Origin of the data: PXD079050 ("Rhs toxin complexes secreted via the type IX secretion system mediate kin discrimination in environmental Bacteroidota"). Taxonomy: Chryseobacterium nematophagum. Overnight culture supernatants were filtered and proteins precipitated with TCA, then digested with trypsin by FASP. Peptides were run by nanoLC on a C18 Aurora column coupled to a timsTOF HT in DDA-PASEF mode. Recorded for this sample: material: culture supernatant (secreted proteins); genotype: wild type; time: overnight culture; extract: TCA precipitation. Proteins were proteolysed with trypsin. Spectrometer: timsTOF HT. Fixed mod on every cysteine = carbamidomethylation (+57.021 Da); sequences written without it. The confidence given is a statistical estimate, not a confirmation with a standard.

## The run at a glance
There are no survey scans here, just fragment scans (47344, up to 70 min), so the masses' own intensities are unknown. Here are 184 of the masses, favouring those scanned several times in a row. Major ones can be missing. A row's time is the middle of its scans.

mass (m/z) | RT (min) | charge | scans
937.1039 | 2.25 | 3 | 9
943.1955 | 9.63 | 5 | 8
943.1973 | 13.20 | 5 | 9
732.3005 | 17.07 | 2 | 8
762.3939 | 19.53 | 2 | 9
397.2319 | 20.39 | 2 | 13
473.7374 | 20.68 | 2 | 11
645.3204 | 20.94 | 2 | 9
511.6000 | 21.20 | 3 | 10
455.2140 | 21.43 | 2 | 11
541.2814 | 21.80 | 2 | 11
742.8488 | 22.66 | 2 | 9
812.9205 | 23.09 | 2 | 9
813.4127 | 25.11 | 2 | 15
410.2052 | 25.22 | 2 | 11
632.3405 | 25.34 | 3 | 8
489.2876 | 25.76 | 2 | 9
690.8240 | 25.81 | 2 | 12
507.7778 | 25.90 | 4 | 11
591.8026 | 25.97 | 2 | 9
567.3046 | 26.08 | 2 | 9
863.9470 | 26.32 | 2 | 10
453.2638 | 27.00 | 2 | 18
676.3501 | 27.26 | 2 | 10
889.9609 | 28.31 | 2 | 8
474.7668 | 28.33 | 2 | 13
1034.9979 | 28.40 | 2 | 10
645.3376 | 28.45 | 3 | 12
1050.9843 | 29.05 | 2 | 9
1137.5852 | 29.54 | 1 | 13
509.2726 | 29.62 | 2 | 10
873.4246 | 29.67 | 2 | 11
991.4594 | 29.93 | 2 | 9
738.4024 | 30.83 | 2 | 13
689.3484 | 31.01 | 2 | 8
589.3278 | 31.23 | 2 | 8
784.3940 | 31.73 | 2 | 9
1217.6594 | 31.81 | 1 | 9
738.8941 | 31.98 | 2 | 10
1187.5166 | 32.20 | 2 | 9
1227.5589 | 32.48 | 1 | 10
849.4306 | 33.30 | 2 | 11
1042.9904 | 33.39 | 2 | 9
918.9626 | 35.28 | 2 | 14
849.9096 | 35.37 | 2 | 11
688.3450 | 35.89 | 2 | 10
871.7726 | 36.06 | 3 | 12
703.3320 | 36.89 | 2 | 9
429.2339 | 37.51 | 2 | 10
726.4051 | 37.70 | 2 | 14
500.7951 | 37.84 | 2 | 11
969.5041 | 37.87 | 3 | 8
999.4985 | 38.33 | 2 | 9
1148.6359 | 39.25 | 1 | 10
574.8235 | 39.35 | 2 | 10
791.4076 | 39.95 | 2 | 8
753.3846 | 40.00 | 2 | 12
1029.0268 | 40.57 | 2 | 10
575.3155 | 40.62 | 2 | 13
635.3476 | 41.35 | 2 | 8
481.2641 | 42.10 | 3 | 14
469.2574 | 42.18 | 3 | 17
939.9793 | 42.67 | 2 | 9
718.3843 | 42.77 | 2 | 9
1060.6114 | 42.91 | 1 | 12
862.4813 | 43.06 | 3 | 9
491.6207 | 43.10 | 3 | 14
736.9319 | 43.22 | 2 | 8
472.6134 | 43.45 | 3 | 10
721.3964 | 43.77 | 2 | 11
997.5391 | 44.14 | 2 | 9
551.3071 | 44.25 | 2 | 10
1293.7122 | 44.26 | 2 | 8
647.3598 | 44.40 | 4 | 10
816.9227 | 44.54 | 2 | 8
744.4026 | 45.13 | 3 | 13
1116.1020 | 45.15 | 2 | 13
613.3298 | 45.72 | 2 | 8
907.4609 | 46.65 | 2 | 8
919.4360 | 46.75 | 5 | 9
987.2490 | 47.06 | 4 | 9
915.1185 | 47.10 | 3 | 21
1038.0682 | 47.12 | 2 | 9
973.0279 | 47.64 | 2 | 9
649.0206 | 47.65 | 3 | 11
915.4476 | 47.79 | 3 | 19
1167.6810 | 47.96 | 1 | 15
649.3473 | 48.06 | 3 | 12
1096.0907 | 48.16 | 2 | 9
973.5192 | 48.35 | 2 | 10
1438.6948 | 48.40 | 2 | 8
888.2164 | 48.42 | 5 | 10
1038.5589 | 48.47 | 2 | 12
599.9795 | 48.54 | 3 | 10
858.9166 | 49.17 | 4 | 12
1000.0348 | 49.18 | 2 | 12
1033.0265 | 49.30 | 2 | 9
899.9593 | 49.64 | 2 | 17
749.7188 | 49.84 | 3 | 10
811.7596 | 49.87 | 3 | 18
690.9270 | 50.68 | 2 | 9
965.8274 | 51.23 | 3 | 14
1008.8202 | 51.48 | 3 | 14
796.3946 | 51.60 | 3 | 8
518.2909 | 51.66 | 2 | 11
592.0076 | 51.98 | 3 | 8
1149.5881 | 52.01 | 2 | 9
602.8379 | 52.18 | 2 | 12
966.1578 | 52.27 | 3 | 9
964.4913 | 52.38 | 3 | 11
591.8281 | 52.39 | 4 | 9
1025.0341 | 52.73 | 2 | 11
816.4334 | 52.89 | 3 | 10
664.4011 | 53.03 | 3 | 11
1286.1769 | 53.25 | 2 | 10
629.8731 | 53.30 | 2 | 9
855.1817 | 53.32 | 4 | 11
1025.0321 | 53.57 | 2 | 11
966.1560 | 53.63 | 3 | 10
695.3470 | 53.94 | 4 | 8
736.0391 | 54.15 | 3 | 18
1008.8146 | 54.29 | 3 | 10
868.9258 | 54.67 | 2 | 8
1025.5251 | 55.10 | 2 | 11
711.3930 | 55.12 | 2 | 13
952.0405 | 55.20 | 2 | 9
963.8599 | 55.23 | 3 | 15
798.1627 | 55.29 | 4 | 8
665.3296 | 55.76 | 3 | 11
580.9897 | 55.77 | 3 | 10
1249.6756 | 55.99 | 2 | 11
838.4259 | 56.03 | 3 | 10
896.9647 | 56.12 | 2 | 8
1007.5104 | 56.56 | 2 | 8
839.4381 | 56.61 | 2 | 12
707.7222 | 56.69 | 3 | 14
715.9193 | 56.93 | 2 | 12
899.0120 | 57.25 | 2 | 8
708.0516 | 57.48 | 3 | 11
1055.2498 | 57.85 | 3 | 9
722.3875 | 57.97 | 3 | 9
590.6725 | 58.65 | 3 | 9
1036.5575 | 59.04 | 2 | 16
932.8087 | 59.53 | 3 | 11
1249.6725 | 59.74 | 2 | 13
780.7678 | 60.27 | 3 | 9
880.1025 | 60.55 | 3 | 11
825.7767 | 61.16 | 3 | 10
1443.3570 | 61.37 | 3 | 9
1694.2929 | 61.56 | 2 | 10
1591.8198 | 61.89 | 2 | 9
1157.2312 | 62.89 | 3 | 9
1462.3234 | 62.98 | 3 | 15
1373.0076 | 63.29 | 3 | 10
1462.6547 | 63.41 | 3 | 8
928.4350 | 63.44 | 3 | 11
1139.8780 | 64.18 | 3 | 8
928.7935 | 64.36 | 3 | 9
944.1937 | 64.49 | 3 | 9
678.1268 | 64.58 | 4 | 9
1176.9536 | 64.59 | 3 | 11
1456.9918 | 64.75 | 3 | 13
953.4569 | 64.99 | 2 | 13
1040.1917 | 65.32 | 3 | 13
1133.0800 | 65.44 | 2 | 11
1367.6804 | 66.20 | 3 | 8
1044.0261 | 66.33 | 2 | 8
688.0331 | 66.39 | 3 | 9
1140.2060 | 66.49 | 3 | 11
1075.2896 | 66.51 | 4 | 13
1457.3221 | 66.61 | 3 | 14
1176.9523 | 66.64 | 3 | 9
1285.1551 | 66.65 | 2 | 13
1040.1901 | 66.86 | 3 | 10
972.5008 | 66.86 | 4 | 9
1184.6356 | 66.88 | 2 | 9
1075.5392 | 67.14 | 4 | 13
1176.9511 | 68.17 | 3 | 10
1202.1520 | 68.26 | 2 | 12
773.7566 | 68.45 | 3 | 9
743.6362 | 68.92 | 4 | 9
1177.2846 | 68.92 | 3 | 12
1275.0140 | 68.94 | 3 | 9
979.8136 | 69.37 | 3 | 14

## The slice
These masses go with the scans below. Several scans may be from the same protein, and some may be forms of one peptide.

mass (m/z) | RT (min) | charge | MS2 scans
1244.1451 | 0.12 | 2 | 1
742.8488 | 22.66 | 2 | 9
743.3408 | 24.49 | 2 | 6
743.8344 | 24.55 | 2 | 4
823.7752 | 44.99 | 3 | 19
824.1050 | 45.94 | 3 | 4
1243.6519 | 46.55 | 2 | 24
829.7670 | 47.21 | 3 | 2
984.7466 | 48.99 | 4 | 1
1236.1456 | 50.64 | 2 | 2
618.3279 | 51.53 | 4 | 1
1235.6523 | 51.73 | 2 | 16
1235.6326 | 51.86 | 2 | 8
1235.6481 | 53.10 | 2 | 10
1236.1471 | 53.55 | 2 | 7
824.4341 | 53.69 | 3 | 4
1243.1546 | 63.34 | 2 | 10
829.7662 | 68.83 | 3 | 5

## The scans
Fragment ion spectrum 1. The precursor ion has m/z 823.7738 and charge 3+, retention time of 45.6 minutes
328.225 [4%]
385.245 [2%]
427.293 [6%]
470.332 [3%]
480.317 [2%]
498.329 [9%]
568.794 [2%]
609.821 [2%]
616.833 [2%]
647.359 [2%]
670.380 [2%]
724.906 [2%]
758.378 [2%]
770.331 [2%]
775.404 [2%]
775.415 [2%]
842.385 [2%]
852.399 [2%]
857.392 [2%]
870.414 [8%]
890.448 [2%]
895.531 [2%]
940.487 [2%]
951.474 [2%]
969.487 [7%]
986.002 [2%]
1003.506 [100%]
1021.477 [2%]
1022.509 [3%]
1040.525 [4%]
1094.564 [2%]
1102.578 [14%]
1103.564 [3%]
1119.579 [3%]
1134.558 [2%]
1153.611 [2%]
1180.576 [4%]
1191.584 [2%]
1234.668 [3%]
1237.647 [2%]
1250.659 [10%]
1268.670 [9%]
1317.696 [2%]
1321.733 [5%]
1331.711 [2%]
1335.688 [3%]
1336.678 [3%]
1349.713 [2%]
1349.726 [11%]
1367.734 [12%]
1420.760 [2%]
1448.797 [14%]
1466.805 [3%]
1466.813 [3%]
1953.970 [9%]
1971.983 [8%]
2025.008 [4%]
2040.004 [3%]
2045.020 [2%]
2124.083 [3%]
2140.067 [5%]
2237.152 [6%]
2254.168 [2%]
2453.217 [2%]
Plausible peptides:
- TLIVAPQTAGCVGVVPMQCLQVK 90%
What each peak is:
b3: 328.225
b4: 427.293
a5: 470.332
b5-H2O: 480.317
b5: 498.329
y5: 647.359
y6: 775.415
b9: 895.531
y8: 1003.506
b11-H2O: 1094.564
y9: 1102.578
y21-NH3++: 1119.579
b13-H2O: 1250.659
b13: 1268.670
b14-H2O: 1349.726
b14: 1367.734
b15-H2O: 1448.797
b15: 1466.805
y18-H2O: 1953.970
y18: 1971.983
y19-H2O: 2025.008
y20-H2O: 2124.083
y21-H2O: 2237.152

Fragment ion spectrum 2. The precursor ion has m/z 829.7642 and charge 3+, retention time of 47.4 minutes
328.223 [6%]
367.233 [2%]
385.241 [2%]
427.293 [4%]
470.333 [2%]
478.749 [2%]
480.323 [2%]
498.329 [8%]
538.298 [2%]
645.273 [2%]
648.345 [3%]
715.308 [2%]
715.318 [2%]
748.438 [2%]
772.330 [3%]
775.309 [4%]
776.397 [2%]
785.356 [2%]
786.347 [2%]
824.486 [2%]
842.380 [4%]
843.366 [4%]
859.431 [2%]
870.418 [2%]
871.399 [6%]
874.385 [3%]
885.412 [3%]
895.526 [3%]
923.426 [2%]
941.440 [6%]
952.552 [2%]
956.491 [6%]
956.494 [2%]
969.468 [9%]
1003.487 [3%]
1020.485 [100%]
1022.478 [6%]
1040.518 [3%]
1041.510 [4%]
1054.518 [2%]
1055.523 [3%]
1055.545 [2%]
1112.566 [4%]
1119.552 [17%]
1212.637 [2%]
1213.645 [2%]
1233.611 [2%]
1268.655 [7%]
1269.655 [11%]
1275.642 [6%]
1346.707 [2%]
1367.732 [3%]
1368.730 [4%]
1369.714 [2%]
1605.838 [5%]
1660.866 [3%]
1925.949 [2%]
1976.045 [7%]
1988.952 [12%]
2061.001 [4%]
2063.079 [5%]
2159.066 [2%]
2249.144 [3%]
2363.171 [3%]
Plausible peptides:
- TLIVAPQTAGCVGVVPM[Oxidation]QCLQ[Deamidated]VK isolated at M+1 90%
What each peak is:
b3: 328.223
b4: 427.293
a5: 470.333
b5-H2O: 480.323
b5: 498.329
y5: 648.345
int(PM[Oxidation]QCLQ[Deamidated]): 775.309
y6: 776.397
b8: 824.486
y7-CH4SO: 859.431
b9: 895.526
y7: 923.426
b10: 952.552
y8-CH4SO: 956.491
y8: 1020.485
b11: 1112.566
y9: 1119.552
b13: 1268.655
b13 isotope: 1269.655
y11: 1275.642
b14: 1367.732
b14 isotope: 1368.730
y18: 1988.952
y20: 2159.066

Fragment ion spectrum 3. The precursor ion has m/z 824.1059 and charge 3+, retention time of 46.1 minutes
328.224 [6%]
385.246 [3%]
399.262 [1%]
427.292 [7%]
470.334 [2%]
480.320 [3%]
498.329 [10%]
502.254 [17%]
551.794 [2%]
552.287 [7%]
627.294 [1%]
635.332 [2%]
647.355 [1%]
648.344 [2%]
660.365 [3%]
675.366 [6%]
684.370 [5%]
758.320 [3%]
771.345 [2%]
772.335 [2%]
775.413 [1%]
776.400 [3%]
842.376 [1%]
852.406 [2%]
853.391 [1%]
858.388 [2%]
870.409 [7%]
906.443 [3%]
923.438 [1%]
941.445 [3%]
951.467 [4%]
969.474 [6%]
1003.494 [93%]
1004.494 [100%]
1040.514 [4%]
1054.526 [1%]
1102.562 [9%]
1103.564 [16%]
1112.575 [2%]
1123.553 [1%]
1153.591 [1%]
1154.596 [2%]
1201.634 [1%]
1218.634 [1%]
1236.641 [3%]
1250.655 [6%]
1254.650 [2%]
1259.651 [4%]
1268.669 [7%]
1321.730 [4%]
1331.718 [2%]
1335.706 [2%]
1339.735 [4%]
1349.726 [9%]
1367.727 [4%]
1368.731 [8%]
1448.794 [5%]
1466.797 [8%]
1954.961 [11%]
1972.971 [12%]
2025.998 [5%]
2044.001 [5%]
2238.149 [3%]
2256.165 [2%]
Plausible peptides:
- TLIVAPQTAGCVGVVPMQCLQVK isolated at M+1 40%
- TLIVAPQTAGCVGVVPMQ[Deamidated]CLQVK 30%
- TLIVAPQTAGCVGVVPMQCLQ[Deamidated]VK 15%
What each peak is (first sequence):
b3: 328.224
b4: 427.292
a5: 470.334
b5-H2O: 480.320
b5: 498.329
y8++: 502.254
y9++: 551.794
y5: 647.355
y6: 775.413
y7: 906.443
y8: 1003.494
y8 isotope: 1004.494
y9: 1102.562
y9 isotope: 1103.564
b11: 1112.575
y10: 1201.634
b13-H2O: 1250.655
b13: 1268.669
a14: 1339.735
b14-H2O: 1349.726
b14: 1367.727
b14 isotope: 1368.731
b15-H2O: 1448.794
b15: 1466.797
y18-NH3: 1954.961
y19-NH3: 2025.998
y21-NH3: 2238.149

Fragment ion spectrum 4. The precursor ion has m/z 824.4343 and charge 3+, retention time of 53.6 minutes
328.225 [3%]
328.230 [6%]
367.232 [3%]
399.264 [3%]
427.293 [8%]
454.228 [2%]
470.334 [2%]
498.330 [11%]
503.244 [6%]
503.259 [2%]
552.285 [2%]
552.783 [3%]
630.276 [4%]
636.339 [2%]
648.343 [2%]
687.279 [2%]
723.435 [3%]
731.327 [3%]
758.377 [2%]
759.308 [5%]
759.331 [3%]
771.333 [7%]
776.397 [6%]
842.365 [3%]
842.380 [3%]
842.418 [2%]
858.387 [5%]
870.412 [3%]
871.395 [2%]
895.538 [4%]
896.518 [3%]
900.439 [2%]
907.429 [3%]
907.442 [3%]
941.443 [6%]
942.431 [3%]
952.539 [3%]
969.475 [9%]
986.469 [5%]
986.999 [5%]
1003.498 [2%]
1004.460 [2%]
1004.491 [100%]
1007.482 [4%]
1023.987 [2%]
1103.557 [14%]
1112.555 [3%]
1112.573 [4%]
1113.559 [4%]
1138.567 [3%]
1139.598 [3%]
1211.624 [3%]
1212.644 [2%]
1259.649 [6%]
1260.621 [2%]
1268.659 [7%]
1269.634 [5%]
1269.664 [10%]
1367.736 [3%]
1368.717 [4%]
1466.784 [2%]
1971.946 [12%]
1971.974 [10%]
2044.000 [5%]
Plausible peptides:
- TLIVAPQTAGCVGVVPMQCLQ[Deamidated]VK isolated at M+1 90%
What each peak is:
b3: 328.225
b4: 427.293
y7++: 454.228
a5: 470.334
b5: 498.330
y9++: 552.285
y9++ isotope: 552.783
int(PMQCL): 630.276
y5: 648.343
b7: 723.435
y6: 776.397
b9: 895.538
y7: 907.442
b10: 952.539
y18++: 986.999
y8: 1004.491
y9: 1103.557
b11: 1112.573
b12: 1211.624
y11: 1259.649
b13: 1268.659
b13 isotope: 1269.664
b14: 1367.736
b15: 1466.784
y19: 2044.000

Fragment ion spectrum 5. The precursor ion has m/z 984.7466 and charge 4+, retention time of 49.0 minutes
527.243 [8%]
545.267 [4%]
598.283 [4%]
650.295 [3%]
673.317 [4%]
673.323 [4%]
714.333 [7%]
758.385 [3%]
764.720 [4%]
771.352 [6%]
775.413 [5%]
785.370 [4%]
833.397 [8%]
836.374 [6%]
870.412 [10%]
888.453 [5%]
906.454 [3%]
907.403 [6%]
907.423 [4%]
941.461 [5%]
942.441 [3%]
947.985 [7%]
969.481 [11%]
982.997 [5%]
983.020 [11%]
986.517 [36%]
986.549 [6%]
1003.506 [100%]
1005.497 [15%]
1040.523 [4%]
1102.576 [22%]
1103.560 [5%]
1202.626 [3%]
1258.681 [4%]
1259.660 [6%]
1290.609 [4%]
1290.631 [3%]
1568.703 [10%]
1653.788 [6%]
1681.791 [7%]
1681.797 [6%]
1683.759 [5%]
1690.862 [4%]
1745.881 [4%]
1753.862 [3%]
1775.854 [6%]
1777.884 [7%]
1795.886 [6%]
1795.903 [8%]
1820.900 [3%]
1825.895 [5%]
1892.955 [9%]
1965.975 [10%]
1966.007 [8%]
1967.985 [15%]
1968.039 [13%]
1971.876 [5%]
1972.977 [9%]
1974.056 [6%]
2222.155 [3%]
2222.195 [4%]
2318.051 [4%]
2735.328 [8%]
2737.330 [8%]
Relative to scan 1, the neutral mass is about 1466.66 Da heavier. Shared peaks include that scan's y6, y8 and y9. Moved by the same mass: scan 1's b13 to 2735.328 (b26 here).
Plausible peptides:
- SENTLQYASTN[Deamidated]EKTLIVAPQTAGCVGVVPMQCLQVK 75%
- SENTLQYASTNEKTLIVAPQ[Deamidated]TAGCVGVVPMQCLQVK 5%
The fragments leave the site open.
What each peak is (first sequence):
b5-H2O: 527.243
b6: 673.317
y6-NH3: 758.385
y6: 775.413
b7: 836.374
y7: 906.454
b8: 907.423
b18++: 982.997
y8: 1003.506
y9: 1102.576
y33+++: 1202.626
y11: 1258.681
b14: 1568.703
b15: 1681.791
b26: 2735.328

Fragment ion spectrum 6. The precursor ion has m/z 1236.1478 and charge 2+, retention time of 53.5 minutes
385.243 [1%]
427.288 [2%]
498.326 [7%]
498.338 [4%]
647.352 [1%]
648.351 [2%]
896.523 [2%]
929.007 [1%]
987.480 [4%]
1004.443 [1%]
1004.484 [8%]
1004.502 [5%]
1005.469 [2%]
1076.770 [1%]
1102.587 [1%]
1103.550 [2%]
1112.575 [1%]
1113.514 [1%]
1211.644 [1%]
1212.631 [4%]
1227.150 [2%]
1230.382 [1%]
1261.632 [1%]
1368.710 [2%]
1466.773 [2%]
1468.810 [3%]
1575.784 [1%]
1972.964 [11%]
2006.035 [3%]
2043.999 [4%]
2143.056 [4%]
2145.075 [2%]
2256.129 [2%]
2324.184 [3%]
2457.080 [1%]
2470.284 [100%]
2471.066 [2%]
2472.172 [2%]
Plausible peptides:
- TLIVAPQTAGCVGVVPMQCLQ[Deamidated]VK isolated at M+1 85%
What each peak is:
b4: 427.288
b5: 498.326
y5: 648.351
y8-NH3: 987.480
y8: 1004.484
y9: 1103.550
b11: 1112.575
b12: 1211.644
precursor-NH3++: 1227.150
y14: 1575.784
y18: 1972.964
y19: 2043.999
y20: 2143.056
y21: 2256.129
b22: 2324.184
precursor: 2470.284

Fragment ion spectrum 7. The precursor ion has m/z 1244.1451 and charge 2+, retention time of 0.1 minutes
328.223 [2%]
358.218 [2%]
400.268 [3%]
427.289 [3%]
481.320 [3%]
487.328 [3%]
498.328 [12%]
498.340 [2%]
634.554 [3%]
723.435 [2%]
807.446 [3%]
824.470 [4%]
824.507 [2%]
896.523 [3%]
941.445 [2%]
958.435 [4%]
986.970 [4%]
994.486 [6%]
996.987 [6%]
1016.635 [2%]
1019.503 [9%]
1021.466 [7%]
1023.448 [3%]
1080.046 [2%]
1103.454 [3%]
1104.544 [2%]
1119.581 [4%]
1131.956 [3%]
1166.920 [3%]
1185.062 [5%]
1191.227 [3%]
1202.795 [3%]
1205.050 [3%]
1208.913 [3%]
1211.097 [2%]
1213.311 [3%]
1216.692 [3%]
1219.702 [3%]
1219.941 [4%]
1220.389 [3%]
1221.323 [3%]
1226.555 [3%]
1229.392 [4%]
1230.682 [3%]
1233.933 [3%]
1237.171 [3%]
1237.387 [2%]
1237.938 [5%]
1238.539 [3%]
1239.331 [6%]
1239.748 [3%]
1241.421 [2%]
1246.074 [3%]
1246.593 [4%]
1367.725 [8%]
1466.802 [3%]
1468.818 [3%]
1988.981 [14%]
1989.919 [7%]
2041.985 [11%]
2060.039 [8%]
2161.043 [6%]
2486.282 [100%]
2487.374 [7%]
Plausible peptides: not identified

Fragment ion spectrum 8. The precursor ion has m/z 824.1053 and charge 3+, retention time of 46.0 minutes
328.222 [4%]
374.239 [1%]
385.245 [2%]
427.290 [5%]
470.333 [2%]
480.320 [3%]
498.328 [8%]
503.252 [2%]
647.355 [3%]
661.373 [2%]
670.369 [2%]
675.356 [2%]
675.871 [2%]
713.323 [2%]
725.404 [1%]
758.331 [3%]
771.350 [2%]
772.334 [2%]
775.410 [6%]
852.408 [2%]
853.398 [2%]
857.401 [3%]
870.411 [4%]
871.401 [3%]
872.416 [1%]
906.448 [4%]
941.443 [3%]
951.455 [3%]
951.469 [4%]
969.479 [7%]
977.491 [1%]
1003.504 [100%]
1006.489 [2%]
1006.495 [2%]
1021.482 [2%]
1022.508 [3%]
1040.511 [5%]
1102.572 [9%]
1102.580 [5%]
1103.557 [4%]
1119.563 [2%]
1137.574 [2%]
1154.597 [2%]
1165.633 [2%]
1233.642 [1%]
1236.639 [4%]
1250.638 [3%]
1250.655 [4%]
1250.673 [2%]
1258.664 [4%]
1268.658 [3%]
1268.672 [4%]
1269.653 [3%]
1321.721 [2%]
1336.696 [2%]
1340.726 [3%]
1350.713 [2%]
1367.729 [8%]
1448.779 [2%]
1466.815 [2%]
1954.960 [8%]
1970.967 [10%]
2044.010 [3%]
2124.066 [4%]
Plausible peptides:
- TLIVAPQTAGCVGVVPMQCLQVK isolated at M+1 90%
What each peak is:
b3: 328.222
y3: 374.239
b4: 427.290
a5: 470.333
b5-H2O: 480.320
b5: 498.328
y5: 647.355
int(PMQCLQ): 758.331
y6: 775.410
y7: 906.448
y18-H2O++: 977.491
y8: 1003.504
y9: 1102.572
y21-NH3++: 1119.563
b13-H2O: 1250.655
y11: 1258.664
b13: 1268.672
b14-NH3: 1350.713
b14: 1367.729
b15-H2O: 1448.779
y18-NH3: 1954.960
y20-H2O: 2124.066

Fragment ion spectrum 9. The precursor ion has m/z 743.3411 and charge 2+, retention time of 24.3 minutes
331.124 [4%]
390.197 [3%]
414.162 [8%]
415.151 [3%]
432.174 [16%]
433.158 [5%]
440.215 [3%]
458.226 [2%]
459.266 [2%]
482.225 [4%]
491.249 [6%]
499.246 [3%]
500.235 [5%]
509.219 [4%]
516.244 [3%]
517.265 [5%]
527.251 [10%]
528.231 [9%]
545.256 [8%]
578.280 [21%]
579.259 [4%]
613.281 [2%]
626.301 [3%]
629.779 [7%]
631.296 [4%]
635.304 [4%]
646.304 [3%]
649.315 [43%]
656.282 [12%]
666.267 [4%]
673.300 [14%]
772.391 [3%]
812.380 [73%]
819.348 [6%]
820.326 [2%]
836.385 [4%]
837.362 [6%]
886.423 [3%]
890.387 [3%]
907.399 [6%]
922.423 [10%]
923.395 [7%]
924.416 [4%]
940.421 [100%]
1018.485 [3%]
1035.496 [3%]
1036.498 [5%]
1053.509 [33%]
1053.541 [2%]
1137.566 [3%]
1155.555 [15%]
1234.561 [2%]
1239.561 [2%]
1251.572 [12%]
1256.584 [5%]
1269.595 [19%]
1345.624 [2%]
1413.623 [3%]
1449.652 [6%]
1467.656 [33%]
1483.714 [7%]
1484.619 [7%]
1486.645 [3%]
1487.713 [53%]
Plausible peptides:
- SENTLQ[Deamidated]YASTNEK 25%
- SENTLQYASTNEK isolated at M+1 5%
- SEN[Deamidated]TLQYASTNEK 5%
What each peak is (first sequence):
b3: 331.124
y3: 390.197
b4-H2O: 414.162
b4-NH3: 415.151
b4: 432.174
int(ENTL): 458.226
y4: 491.249
a5: 517.265
b5-H2O: 527.251
b5-NH3: 528.231
b5: 545.256
y5: 578.280
y11-H2O++: 626.301
y11++: 635.304
y6: 649.315
b6-H2O: 656.282
y7: 812.380
b7-H2O: 819.348
b7: 837.362
b8-H2O: 890.387
y9-H2O: 1036.498
y10: 1155.555
y11-H2O: 1251.572
y11: 1269.595

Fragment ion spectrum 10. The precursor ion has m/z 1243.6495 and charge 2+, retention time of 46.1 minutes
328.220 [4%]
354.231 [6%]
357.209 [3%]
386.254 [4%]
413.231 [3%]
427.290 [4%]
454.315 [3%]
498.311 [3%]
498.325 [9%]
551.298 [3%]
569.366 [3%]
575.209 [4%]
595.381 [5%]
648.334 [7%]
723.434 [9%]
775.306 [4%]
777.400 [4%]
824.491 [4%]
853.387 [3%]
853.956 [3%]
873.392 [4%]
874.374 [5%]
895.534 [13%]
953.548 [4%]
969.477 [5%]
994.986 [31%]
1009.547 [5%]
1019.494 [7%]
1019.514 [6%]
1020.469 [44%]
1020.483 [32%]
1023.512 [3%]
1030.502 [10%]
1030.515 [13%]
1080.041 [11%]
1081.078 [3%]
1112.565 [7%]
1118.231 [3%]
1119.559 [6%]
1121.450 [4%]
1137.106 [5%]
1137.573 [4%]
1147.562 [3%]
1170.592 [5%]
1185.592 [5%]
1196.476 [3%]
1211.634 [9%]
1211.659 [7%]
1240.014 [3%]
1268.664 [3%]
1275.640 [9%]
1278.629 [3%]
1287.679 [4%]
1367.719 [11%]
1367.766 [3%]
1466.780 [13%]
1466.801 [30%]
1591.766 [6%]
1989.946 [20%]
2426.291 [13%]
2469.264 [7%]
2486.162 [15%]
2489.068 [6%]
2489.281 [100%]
Plausible peptides:
- TLIVAPQTAGCVGVVPM[Oxidation]QCLQ[Deamidated]VK 25%
What each peak is:
b3: 328.220
b4: 427.290
b5: 498.325
b6: 595.381
y5: 648.334
b7: 723.434
int(PM[Oxidation]QCLQ[Deamidated]): 775.306
b8: 824.491
b9: 895.534
y18++: 994.986
y8: 1020.483
y19++: 1030.502
y20++: 1080.041
b11: 1112.565
y9: 1119.559
b12: 1211.634
b13: 1268.664
y11: 1275.640
b14: 1367.719
b15: 1466.801
y14: 1591.766

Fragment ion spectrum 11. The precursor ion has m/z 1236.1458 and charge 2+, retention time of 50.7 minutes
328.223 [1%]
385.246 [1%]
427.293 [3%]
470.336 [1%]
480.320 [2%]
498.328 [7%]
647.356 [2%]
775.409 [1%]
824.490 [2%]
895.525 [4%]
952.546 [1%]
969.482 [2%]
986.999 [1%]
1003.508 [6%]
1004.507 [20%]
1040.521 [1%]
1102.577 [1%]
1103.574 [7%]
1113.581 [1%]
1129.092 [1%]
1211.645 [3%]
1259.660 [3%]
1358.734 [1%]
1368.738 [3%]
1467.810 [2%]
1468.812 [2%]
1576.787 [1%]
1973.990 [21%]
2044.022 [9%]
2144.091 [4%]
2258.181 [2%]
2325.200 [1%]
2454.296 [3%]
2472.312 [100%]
Plausible peptides: no confident match

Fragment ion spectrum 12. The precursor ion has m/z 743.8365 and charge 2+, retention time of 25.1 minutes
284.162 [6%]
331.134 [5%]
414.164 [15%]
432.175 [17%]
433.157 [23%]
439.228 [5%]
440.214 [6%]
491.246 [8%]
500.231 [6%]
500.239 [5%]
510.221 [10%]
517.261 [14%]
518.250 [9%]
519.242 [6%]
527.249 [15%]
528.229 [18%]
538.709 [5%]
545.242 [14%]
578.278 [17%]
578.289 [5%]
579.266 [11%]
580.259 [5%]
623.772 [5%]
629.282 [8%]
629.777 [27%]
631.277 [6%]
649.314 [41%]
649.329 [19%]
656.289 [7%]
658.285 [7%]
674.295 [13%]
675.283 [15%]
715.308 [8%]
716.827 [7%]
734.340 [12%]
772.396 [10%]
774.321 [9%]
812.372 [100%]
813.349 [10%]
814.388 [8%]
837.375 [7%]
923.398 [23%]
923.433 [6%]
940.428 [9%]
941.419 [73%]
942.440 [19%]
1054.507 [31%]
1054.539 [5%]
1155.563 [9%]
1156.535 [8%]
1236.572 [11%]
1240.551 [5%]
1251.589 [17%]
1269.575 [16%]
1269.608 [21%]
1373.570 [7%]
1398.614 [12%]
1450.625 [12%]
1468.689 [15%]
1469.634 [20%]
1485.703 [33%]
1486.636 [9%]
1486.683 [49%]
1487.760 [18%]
Plausible peptides:
- SENTLQ[Deamidated]YASTNEK isolated at M+1 90%
What each peak is:
b4-H2O: 414.164
b4: 432.175
y4: 491.246
y9-NH3++: 519.242
b5-H2O: 527.249
b5-NH3: 528.229
y5: 578.278
y6: 649.314
b6-H2O: 656.289
b6: 674.295
precursor-H2O++: 734.340
y7: 812.372
b7: 837.375
y8-H2O: 923.398
y8: 941.419
y9: 1054.507
y10: 1155.563
y11-H2O: 1251.589
y11: 1269.608
y12: 1398.614

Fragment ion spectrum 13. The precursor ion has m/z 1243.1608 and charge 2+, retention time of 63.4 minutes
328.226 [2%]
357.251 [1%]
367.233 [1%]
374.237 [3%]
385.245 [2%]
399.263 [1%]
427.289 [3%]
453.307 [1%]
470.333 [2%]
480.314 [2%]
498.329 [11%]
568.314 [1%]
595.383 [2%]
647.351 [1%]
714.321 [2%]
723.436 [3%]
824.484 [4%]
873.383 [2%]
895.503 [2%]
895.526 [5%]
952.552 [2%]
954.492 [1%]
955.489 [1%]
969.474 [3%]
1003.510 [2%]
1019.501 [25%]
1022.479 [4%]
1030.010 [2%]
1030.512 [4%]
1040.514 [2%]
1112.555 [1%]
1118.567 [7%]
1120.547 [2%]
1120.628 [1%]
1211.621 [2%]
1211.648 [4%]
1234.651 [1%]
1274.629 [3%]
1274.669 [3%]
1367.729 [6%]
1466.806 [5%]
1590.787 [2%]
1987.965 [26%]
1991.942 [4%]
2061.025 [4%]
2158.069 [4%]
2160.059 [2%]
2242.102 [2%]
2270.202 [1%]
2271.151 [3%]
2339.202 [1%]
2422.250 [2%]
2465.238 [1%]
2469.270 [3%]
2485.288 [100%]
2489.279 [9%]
Compared with scan 1, this peptide measures about 16.01 Da heavier. The peaks in common include that scan's b3, b4, b5, b9, b14, b15 and y5. Moved by the same mass: scan 1's y8 to 1019.501, y9 to 1118.567, y18 to 1987.965.
Plausible peptides:
- TLIVAPQTAGCVGVVPM[Oxidation]QCLQVK 99%
What each peak is:
b3: 328.226
y3: 374.237
b4: 427.289
a5: 470.333
b5-H2O: 480.314
b5: 498.329
b6: 595.383
y5: 647.351
b7: 723.436
b8: 824.484
b9: 895.526
b10: 952.552
y8: 1019.501
y19++: 1030.010
y19++ isotope: 1030.512
b11: 1112.555
y9: 1118.567
b12: 1211.648
precursor-NH3++: 1234.651
y11: 1274.669
b14: 1367.729
b15: 1466.806
y14: 1590.787
y18: 1987.965
y20: 2158.069
y21: 2271.151
b22: 2339.202
precursor: 2485.288

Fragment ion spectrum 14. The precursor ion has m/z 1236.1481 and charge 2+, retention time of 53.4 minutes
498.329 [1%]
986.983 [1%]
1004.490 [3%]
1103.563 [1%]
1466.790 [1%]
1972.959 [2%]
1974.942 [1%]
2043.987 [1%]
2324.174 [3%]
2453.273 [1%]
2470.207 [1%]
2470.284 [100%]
Plausible peptides:
- TLIVAPQTAGCVGVVPMQCLQ[Deamidated]VK isolated at M+1 60%
What each peak is:
b5: 498.329
y18++: 986.983
y8: 1004.490
y9: 1103.563
b15: 1466.790
y18: 1972.959
y19: 2043.987
b22: 2324.174
precursor: 2470.284

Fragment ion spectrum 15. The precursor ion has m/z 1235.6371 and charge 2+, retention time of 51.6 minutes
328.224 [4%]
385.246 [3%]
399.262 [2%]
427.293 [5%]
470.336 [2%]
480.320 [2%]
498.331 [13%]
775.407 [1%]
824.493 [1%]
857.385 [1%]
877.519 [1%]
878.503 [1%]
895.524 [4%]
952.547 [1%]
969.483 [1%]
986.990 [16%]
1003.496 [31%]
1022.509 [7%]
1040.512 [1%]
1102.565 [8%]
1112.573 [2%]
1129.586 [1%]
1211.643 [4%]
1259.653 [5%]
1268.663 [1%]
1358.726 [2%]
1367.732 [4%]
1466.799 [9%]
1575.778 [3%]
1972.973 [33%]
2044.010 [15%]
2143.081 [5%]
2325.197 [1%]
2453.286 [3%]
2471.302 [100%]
Plausible peptides: unidentified

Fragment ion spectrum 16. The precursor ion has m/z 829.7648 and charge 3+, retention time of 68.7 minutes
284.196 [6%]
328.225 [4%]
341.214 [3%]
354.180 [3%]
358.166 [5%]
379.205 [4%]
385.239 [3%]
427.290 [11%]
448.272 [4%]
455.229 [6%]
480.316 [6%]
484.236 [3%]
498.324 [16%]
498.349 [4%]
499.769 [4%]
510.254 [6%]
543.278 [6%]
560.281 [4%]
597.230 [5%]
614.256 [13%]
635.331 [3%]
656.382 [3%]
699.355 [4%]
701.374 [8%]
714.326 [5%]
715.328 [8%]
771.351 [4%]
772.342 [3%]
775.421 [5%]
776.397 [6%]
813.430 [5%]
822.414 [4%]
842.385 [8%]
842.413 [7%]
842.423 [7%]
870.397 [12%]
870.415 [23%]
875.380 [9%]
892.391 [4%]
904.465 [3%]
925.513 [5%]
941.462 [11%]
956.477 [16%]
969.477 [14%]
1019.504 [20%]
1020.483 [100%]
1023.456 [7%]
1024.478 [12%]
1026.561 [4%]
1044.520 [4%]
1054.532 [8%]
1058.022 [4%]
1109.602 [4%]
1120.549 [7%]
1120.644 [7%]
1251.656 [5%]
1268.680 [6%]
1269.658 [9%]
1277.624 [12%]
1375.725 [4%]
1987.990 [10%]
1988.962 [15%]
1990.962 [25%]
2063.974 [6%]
Plausible peptides:
- TLIVAPQTAGCVGVVPM[Oxidation]QCLQ[Deamidated]VK isolated at M+1 20%
- TLIVAPQTAGCVGVVPM[Oxidation]Q[Deamidated]CLQVK isolated at M+1 20%
- TLIVAPQ[Deamidated]TAGCVGVVPM[Oxidation]QCLQ[Deamidated]VK 10%
- TLIVAPQ[Deamidated]TAGCVGVVPM[Oxidation]Q[Deamidated]CLQVK 5%
What each peak is (first sequence):
int(IVA): 284.196
b3: 328.225
b4: 427.290
int(PQTAG): 455.229
b5-H2O: 480.316
b5: 498.324
y9++: 560.281
y6: 776.397
y8: 1020.483
b13-NH3: 1251.656
b13: 1268.680
y18: 1988.962

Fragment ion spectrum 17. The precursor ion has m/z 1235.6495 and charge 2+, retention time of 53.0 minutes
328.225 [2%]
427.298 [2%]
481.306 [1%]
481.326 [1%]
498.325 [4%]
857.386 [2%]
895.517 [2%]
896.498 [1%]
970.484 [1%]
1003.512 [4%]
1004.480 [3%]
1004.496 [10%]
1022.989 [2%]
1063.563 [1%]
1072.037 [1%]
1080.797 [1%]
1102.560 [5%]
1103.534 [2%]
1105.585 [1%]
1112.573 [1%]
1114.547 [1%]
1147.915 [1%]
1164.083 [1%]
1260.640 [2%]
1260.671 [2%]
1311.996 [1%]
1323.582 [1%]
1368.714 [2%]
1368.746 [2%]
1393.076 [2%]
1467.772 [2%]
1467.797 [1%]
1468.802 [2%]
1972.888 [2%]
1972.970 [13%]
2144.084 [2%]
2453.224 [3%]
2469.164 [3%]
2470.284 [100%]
Compared with scan 1, the neutral mass is about 0.98 Da heavier. The peaks in common include scan 1's b3, b4, b5, y8 and y9. Moved by the same mass: that scan's b9 to 896.498, b14 to 1368.714, b15 to 1467.797, y18 to 1972.970.
Plausible peptides:
- TLIVAPQ[Deamidated]TAGCVGVVPMQCLQVK 55%
What each peak is:
b3: 328.225
b4: 427.298
b5: 498.325
b9: 896.498
y8: 1003.512
y20++: 1072.037
y9: 1102.560
b14: 1368.714
b15: 1467.797
b15 isotope: 1468.802
y18: 1972.970
precursor: 2470.284

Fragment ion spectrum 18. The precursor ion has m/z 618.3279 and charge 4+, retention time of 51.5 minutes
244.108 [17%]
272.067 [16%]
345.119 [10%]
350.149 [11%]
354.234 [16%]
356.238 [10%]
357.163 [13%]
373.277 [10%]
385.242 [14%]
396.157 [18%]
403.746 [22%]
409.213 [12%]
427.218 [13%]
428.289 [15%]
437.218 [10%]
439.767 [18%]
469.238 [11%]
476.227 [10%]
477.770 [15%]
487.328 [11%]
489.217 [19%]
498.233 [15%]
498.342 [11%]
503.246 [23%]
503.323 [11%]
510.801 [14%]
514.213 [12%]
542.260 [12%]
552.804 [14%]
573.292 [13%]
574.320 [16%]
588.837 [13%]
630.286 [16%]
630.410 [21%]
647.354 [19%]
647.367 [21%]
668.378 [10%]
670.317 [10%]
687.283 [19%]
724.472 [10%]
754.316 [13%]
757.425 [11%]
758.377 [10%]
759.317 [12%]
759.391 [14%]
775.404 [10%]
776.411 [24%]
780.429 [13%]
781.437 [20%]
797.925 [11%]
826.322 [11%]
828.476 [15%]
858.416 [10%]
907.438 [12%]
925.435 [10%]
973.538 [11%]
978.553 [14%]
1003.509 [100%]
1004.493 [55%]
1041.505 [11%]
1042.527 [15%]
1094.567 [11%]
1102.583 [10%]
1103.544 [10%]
Plausible peptides:
- TLIVAPQTAGCVGVVPMQCLQVK isolated at M+1 40%
- TLIVAPQTAGCVGVVPMQ[Deamidated]CLQVK 30%
- TLIVAPQ[Deamidated]TAGCVGVVPMQCLQVK 20%
Deamidation and a 13C precursor both add about 1 Da.
What each peak is (first sequence):
y4: 487.328
y5: 647.354
y6-NH3: 758.377
y13++: 759.391
y6: 775.404
y6 isotope: 776.411
y8: 1003.509
b11-H2O: 1094.567
y9: 1102.583

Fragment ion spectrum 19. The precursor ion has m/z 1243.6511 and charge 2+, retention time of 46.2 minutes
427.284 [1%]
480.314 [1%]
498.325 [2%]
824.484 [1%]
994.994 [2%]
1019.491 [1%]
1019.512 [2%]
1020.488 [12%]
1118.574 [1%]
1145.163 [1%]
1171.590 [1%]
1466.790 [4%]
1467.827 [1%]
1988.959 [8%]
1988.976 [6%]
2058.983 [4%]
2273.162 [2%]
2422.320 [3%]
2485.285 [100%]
Plausible peptides:
- TLIVAPQTAGCVGVVPM[Oxidation]QCLQ[Deamidated]VK 25%
- TLIVAPQTAGCVGVVPM[Oxidation]Q[Deamidated]CLQVK 25%
- TLIVAPQTAGCVGVVPM[Oxidation]QCLQVK isolated at M+1 5%
What each peak is (first sequence):
b4: 427.284
b5-H2O: 480.314
b5: 498.325
b8: 824.484
y18++: 994.994
y8: 1020.488
b15: 1466.790
y18: 1988.959

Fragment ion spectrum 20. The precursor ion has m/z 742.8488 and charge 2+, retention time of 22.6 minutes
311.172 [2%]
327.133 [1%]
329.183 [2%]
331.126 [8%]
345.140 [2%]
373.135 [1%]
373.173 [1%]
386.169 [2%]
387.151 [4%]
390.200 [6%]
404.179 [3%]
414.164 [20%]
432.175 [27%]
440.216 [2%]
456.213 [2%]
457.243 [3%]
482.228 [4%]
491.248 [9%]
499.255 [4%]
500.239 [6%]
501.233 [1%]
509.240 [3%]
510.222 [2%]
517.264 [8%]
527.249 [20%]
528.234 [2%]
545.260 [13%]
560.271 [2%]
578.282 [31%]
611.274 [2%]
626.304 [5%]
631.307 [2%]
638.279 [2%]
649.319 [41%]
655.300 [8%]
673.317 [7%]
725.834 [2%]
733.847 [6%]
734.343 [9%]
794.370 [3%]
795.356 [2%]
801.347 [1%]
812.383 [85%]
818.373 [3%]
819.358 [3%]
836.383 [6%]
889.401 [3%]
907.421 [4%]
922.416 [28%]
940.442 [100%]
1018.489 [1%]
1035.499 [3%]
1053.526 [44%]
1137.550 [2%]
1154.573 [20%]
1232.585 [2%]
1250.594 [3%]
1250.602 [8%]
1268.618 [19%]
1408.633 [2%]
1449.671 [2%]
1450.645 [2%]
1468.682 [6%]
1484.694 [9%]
Plausible peptides:
- SENTLQYASTNEK 99%
What each peak is:
int(NTL-H2O): 311.172
int(ENT-H2O): 327.133
int(NTL): 329.183
b3: 331.126
int(ENT): 345.140
y3-NH3: 373.173
y3: 390.200
a4: 404.179
b4-H2O: 414.164
b4: 432.175
int(NTLQ): 457.243
y4: 491.248
a5: 517.264
b5-H2O: 527.249
b5-NH3: 528.234
b5: 545.260
y5-H2O: 560.271
y5: 578.282
y11-NH3++: 626.304
y6-H2O: 631.307
y6: 649.319
b6: 673.317
precursor-H2O++: 733.847
precursor-NH3++: 734.343
y7-H2O: 794.370
y7-NH3: 795.356
y7: 812.383
b7-H2O: 818.373
b7-NH3: 819.358
b7: 836.383
b8-H2O: 889.401
b8: 907.421
y8: 940.442
y9: 1053.526
y10-NH3: 1137.550
y10: 1154.573
y11-H2O: 1250.602
y11: 1268.618
precursor: 1484.694

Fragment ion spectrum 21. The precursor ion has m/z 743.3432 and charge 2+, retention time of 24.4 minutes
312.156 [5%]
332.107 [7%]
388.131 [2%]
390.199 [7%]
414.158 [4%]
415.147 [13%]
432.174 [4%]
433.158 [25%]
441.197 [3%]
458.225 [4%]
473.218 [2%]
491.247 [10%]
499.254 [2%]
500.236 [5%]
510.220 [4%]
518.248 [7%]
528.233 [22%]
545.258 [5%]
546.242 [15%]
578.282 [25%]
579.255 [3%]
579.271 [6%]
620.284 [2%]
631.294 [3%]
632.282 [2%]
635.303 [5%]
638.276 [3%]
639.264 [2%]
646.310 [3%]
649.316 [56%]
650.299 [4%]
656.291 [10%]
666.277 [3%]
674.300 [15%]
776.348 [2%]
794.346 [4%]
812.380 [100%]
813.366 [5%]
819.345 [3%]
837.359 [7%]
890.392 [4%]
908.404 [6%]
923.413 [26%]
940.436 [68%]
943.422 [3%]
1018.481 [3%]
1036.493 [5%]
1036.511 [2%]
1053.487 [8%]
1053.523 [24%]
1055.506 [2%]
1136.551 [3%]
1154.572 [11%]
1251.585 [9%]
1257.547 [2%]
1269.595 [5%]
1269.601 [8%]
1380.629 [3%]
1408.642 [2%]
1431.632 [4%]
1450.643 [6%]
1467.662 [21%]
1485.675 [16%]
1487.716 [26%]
Relative to scan 20, this peptide measures about 0.99 Da heavier. The peaks in common include scan 20's y3, y4, y5, y6, y7, y8, y9 and y10. Moved by the same mass: scan 20's b3 to 332.107, b4 to 433.158, b5 to 546.242, b6 to 674.300, b7 to 837.359.
Plausible peptides:
- SEN[Deamidated]TLQYASTNEK 99%
What each peak is:
b3: 332.107
y3: 390.199
b4-H2O: 415.147
int(STNE): 432.174
b4: 433.158
int(N[Deamidated]TLQ): 458.225
y4: 491.247
a5: 518.248
b5-H2O: 528.233
b5: 546.242
y5: 578.282
y11++: 635.303
a6: 646.310
y6: 649.316
b6-H2O: 656.291
b6: 674.300
y7: 812.380
b7: 837.359
b8-H2O: 890.392
b8: 908.404
y8-NH3: 923.413
y8: 940.436
y9-NH3: 1036.493
y9: 1053.523
y10-H2O: 1136.551
y10: 1154.572
y11-H2O: 1251.585
y11: 1269.595
y12-H2O: 1380.629
precursor: 1485.675

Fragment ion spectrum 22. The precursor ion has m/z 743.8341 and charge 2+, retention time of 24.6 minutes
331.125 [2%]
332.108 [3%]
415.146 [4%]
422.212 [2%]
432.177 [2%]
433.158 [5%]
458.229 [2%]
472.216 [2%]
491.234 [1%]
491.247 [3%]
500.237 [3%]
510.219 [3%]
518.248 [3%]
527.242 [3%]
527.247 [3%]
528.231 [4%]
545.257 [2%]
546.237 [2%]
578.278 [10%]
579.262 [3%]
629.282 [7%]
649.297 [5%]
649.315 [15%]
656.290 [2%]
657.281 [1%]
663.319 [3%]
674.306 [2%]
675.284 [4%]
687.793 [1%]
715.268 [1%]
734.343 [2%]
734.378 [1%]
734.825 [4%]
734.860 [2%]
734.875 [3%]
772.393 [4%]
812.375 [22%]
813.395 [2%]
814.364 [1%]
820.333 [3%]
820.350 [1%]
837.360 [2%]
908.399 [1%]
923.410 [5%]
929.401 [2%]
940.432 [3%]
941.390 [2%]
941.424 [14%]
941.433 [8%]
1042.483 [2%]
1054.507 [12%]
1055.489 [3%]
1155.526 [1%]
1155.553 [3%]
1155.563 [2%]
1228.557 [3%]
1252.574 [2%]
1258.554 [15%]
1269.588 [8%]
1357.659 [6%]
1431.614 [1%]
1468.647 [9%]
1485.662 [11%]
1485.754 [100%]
Plausible peptides:
- SENTLQ[Deamidated]YASTNEK isolated at M+1 90%
What each peak is:
b3: 331.125
b4-NH3: 415.146
b4: 432.177
y4: 491.247
b5-H2O: 527.247
b5-NH3: 528.231
b5: 545.257
y5: 578.278
y6: 649.315
b6-H2O: 656.290
b6-NH3: 657.281
b6: 674.306
precursor-H2O++: 734.343
precursor-NH3++: 734.825
y7: 812.375
b7-NH3: 820.333
b7: 837.360
b8: 908.399
y8-H2O: 923.410
y8: 941.424
y9: 1054.507
y10: 1155.553
y11-NH3: 1252.574
y11: 1269.588
precursor: 1485.662

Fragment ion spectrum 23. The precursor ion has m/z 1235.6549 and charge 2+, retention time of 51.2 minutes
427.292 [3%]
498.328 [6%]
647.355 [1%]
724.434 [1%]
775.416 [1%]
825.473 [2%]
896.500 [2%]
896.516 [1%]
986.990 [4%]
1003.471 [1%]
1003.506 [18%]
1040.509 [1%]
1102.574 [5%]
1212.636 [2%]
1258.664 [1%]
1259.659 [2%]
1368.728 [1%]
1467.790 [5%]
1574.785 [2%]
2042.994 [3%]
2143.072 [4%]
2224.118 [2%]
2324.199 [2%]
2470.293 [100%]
Against scan 1, this peptide measures about 1.00 Da heavier. The peaks in common include that scan's b4, b5, y5, y6, y8 and y9. Shifted by that mass: that scan's b9 to 896.516, b14 to 1368.728, b15 to 1467.790.
Plausible peptides:
- TLIVAPQ[Deamidated]TAGCVGVVPMQCLQVK 95%
What each peak is:
b4: 427.292
b5: 498.328
y5: 647.355
b7: 724.434
y6: 775.416
b8: 825.473
b9: 896.516
y18++: 986.990
y8: 1003.506
y9: 1102.574
b12: 1212.636
y11: 1258.664
y11 isotope: 1259.659
b14: 1368.728
b15: 1467.790
y14: 1574.785
y20: 2143.072
b22: 2324.199
precursor: 2470.293

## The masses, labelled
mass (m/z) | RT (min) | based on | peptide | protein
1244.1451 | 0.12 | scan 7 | unassigned | -
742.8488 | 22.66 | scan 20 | SENTLQYASTNEK | DUF4377 domain-containing protein (A0A3M7LDV6)
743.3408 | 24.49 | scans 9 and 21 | SEN[Deamidated]TLQYASTNEK | DUF4377 domain-containing protein (A0A3M7LDV6)
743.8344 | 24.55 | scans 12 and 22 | SENTLQ[Deamidated]YASTNEK isolated at M+1 | DUF4377 domain-containing protein (A0A3M7LDV6)
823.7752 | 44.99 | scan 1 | TLIVAPQTAGCVGVVPMQCLQVK | DUF4377 domain-containing protein (A0A3M7LDV6)
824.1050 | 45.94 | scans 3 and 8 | TLIVAPQTAGCVGVVPMQCLQVK isolated at M+1 | DUF4377 domain-containing protein (A0A3M7LDV6)
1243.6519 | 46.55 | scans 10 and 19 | TLIVAPQTAGCVGVVPM[Oxidation]QCLQ[Deamidated]VK (only a guess) | DUF4377 domain-containing protein (A0A3M7LDV6), if the peptide is right
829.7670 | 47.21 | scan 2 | TLIVAPQTAGCVGVVPM[Oxidation]QCLQ[Deamidated]VK isolated at M+1 | DUF4377 domain-containing protein (A0A3M7LDV6)
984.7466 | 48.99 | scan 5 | SENTLQYASTN[Deamidated]EKTLIVAPQTAGCVGVVPMQCLQVK (uncertain) | DUF4377 domain-containing protein (A0A3M7LDV6), if the peptide is right
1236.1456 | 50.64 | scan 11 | unassigned | -
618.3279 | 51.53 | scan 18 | TLIVAPQTAGCVGVVPMQCLQVK isolated at M+1 (uncertain) | DUF4377 domain-containing protein (A0A3M7LDV6)
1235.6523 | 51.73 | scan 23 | TLIVAPQ[Deamidated]TAGCVGVVPMQCLQVK | DUF4377 domain-containing protein (A0A3M7LDV6)
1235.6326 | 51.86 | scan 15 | unassigned | -
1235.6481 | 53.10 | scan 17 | TLIVAPQ[Deamidated]TAGCVGVVPMQCLQVK (uncertain) | DUF4377 domain-containing protein (A0A3M7LDV6), if the peptide is right
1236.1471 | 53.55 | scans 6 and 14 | TLIVAPQTAGCVGVVPMQCLQ[Deamidated]VK isolated at M+1 | DUF4377 domain-containing protein (A0A3M7LDV6)
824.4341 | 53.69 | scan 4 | TLIVAPQTAGCVGVVPMQCLQ[Deamidated]VK isolated at M+1 | DUF4377 domain-containing protein (A0A3M7LDV6)
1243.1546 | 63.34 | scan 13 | TLIVAPQTAGCVGVVPM[Oxidation]QCLQVK | DUF4377 domain-containing protein (A0A3M7LDV6)
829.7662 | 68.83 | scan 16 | TLIVAPQTAGCVGVVPM[Oxidation]QCLQ[Deamidated]VK isolated at M+1 (only a guess) | DUF4377 domain-containing protein (A0A3M7LDV6), if the peptide is right

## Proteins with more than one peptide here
- Scans 1, 2, 3, 4, 6, 8, 12, 13, 18, 20, 21, 22 and 23: 2 peptides of DUF4377 domain-containing protein (D1632_09285, A0A3M7LDV6). These scans cover residues 28-63 of its 120 residues. Scans 5, 9, 10, 14, 16, 17 and 19 may belong here too.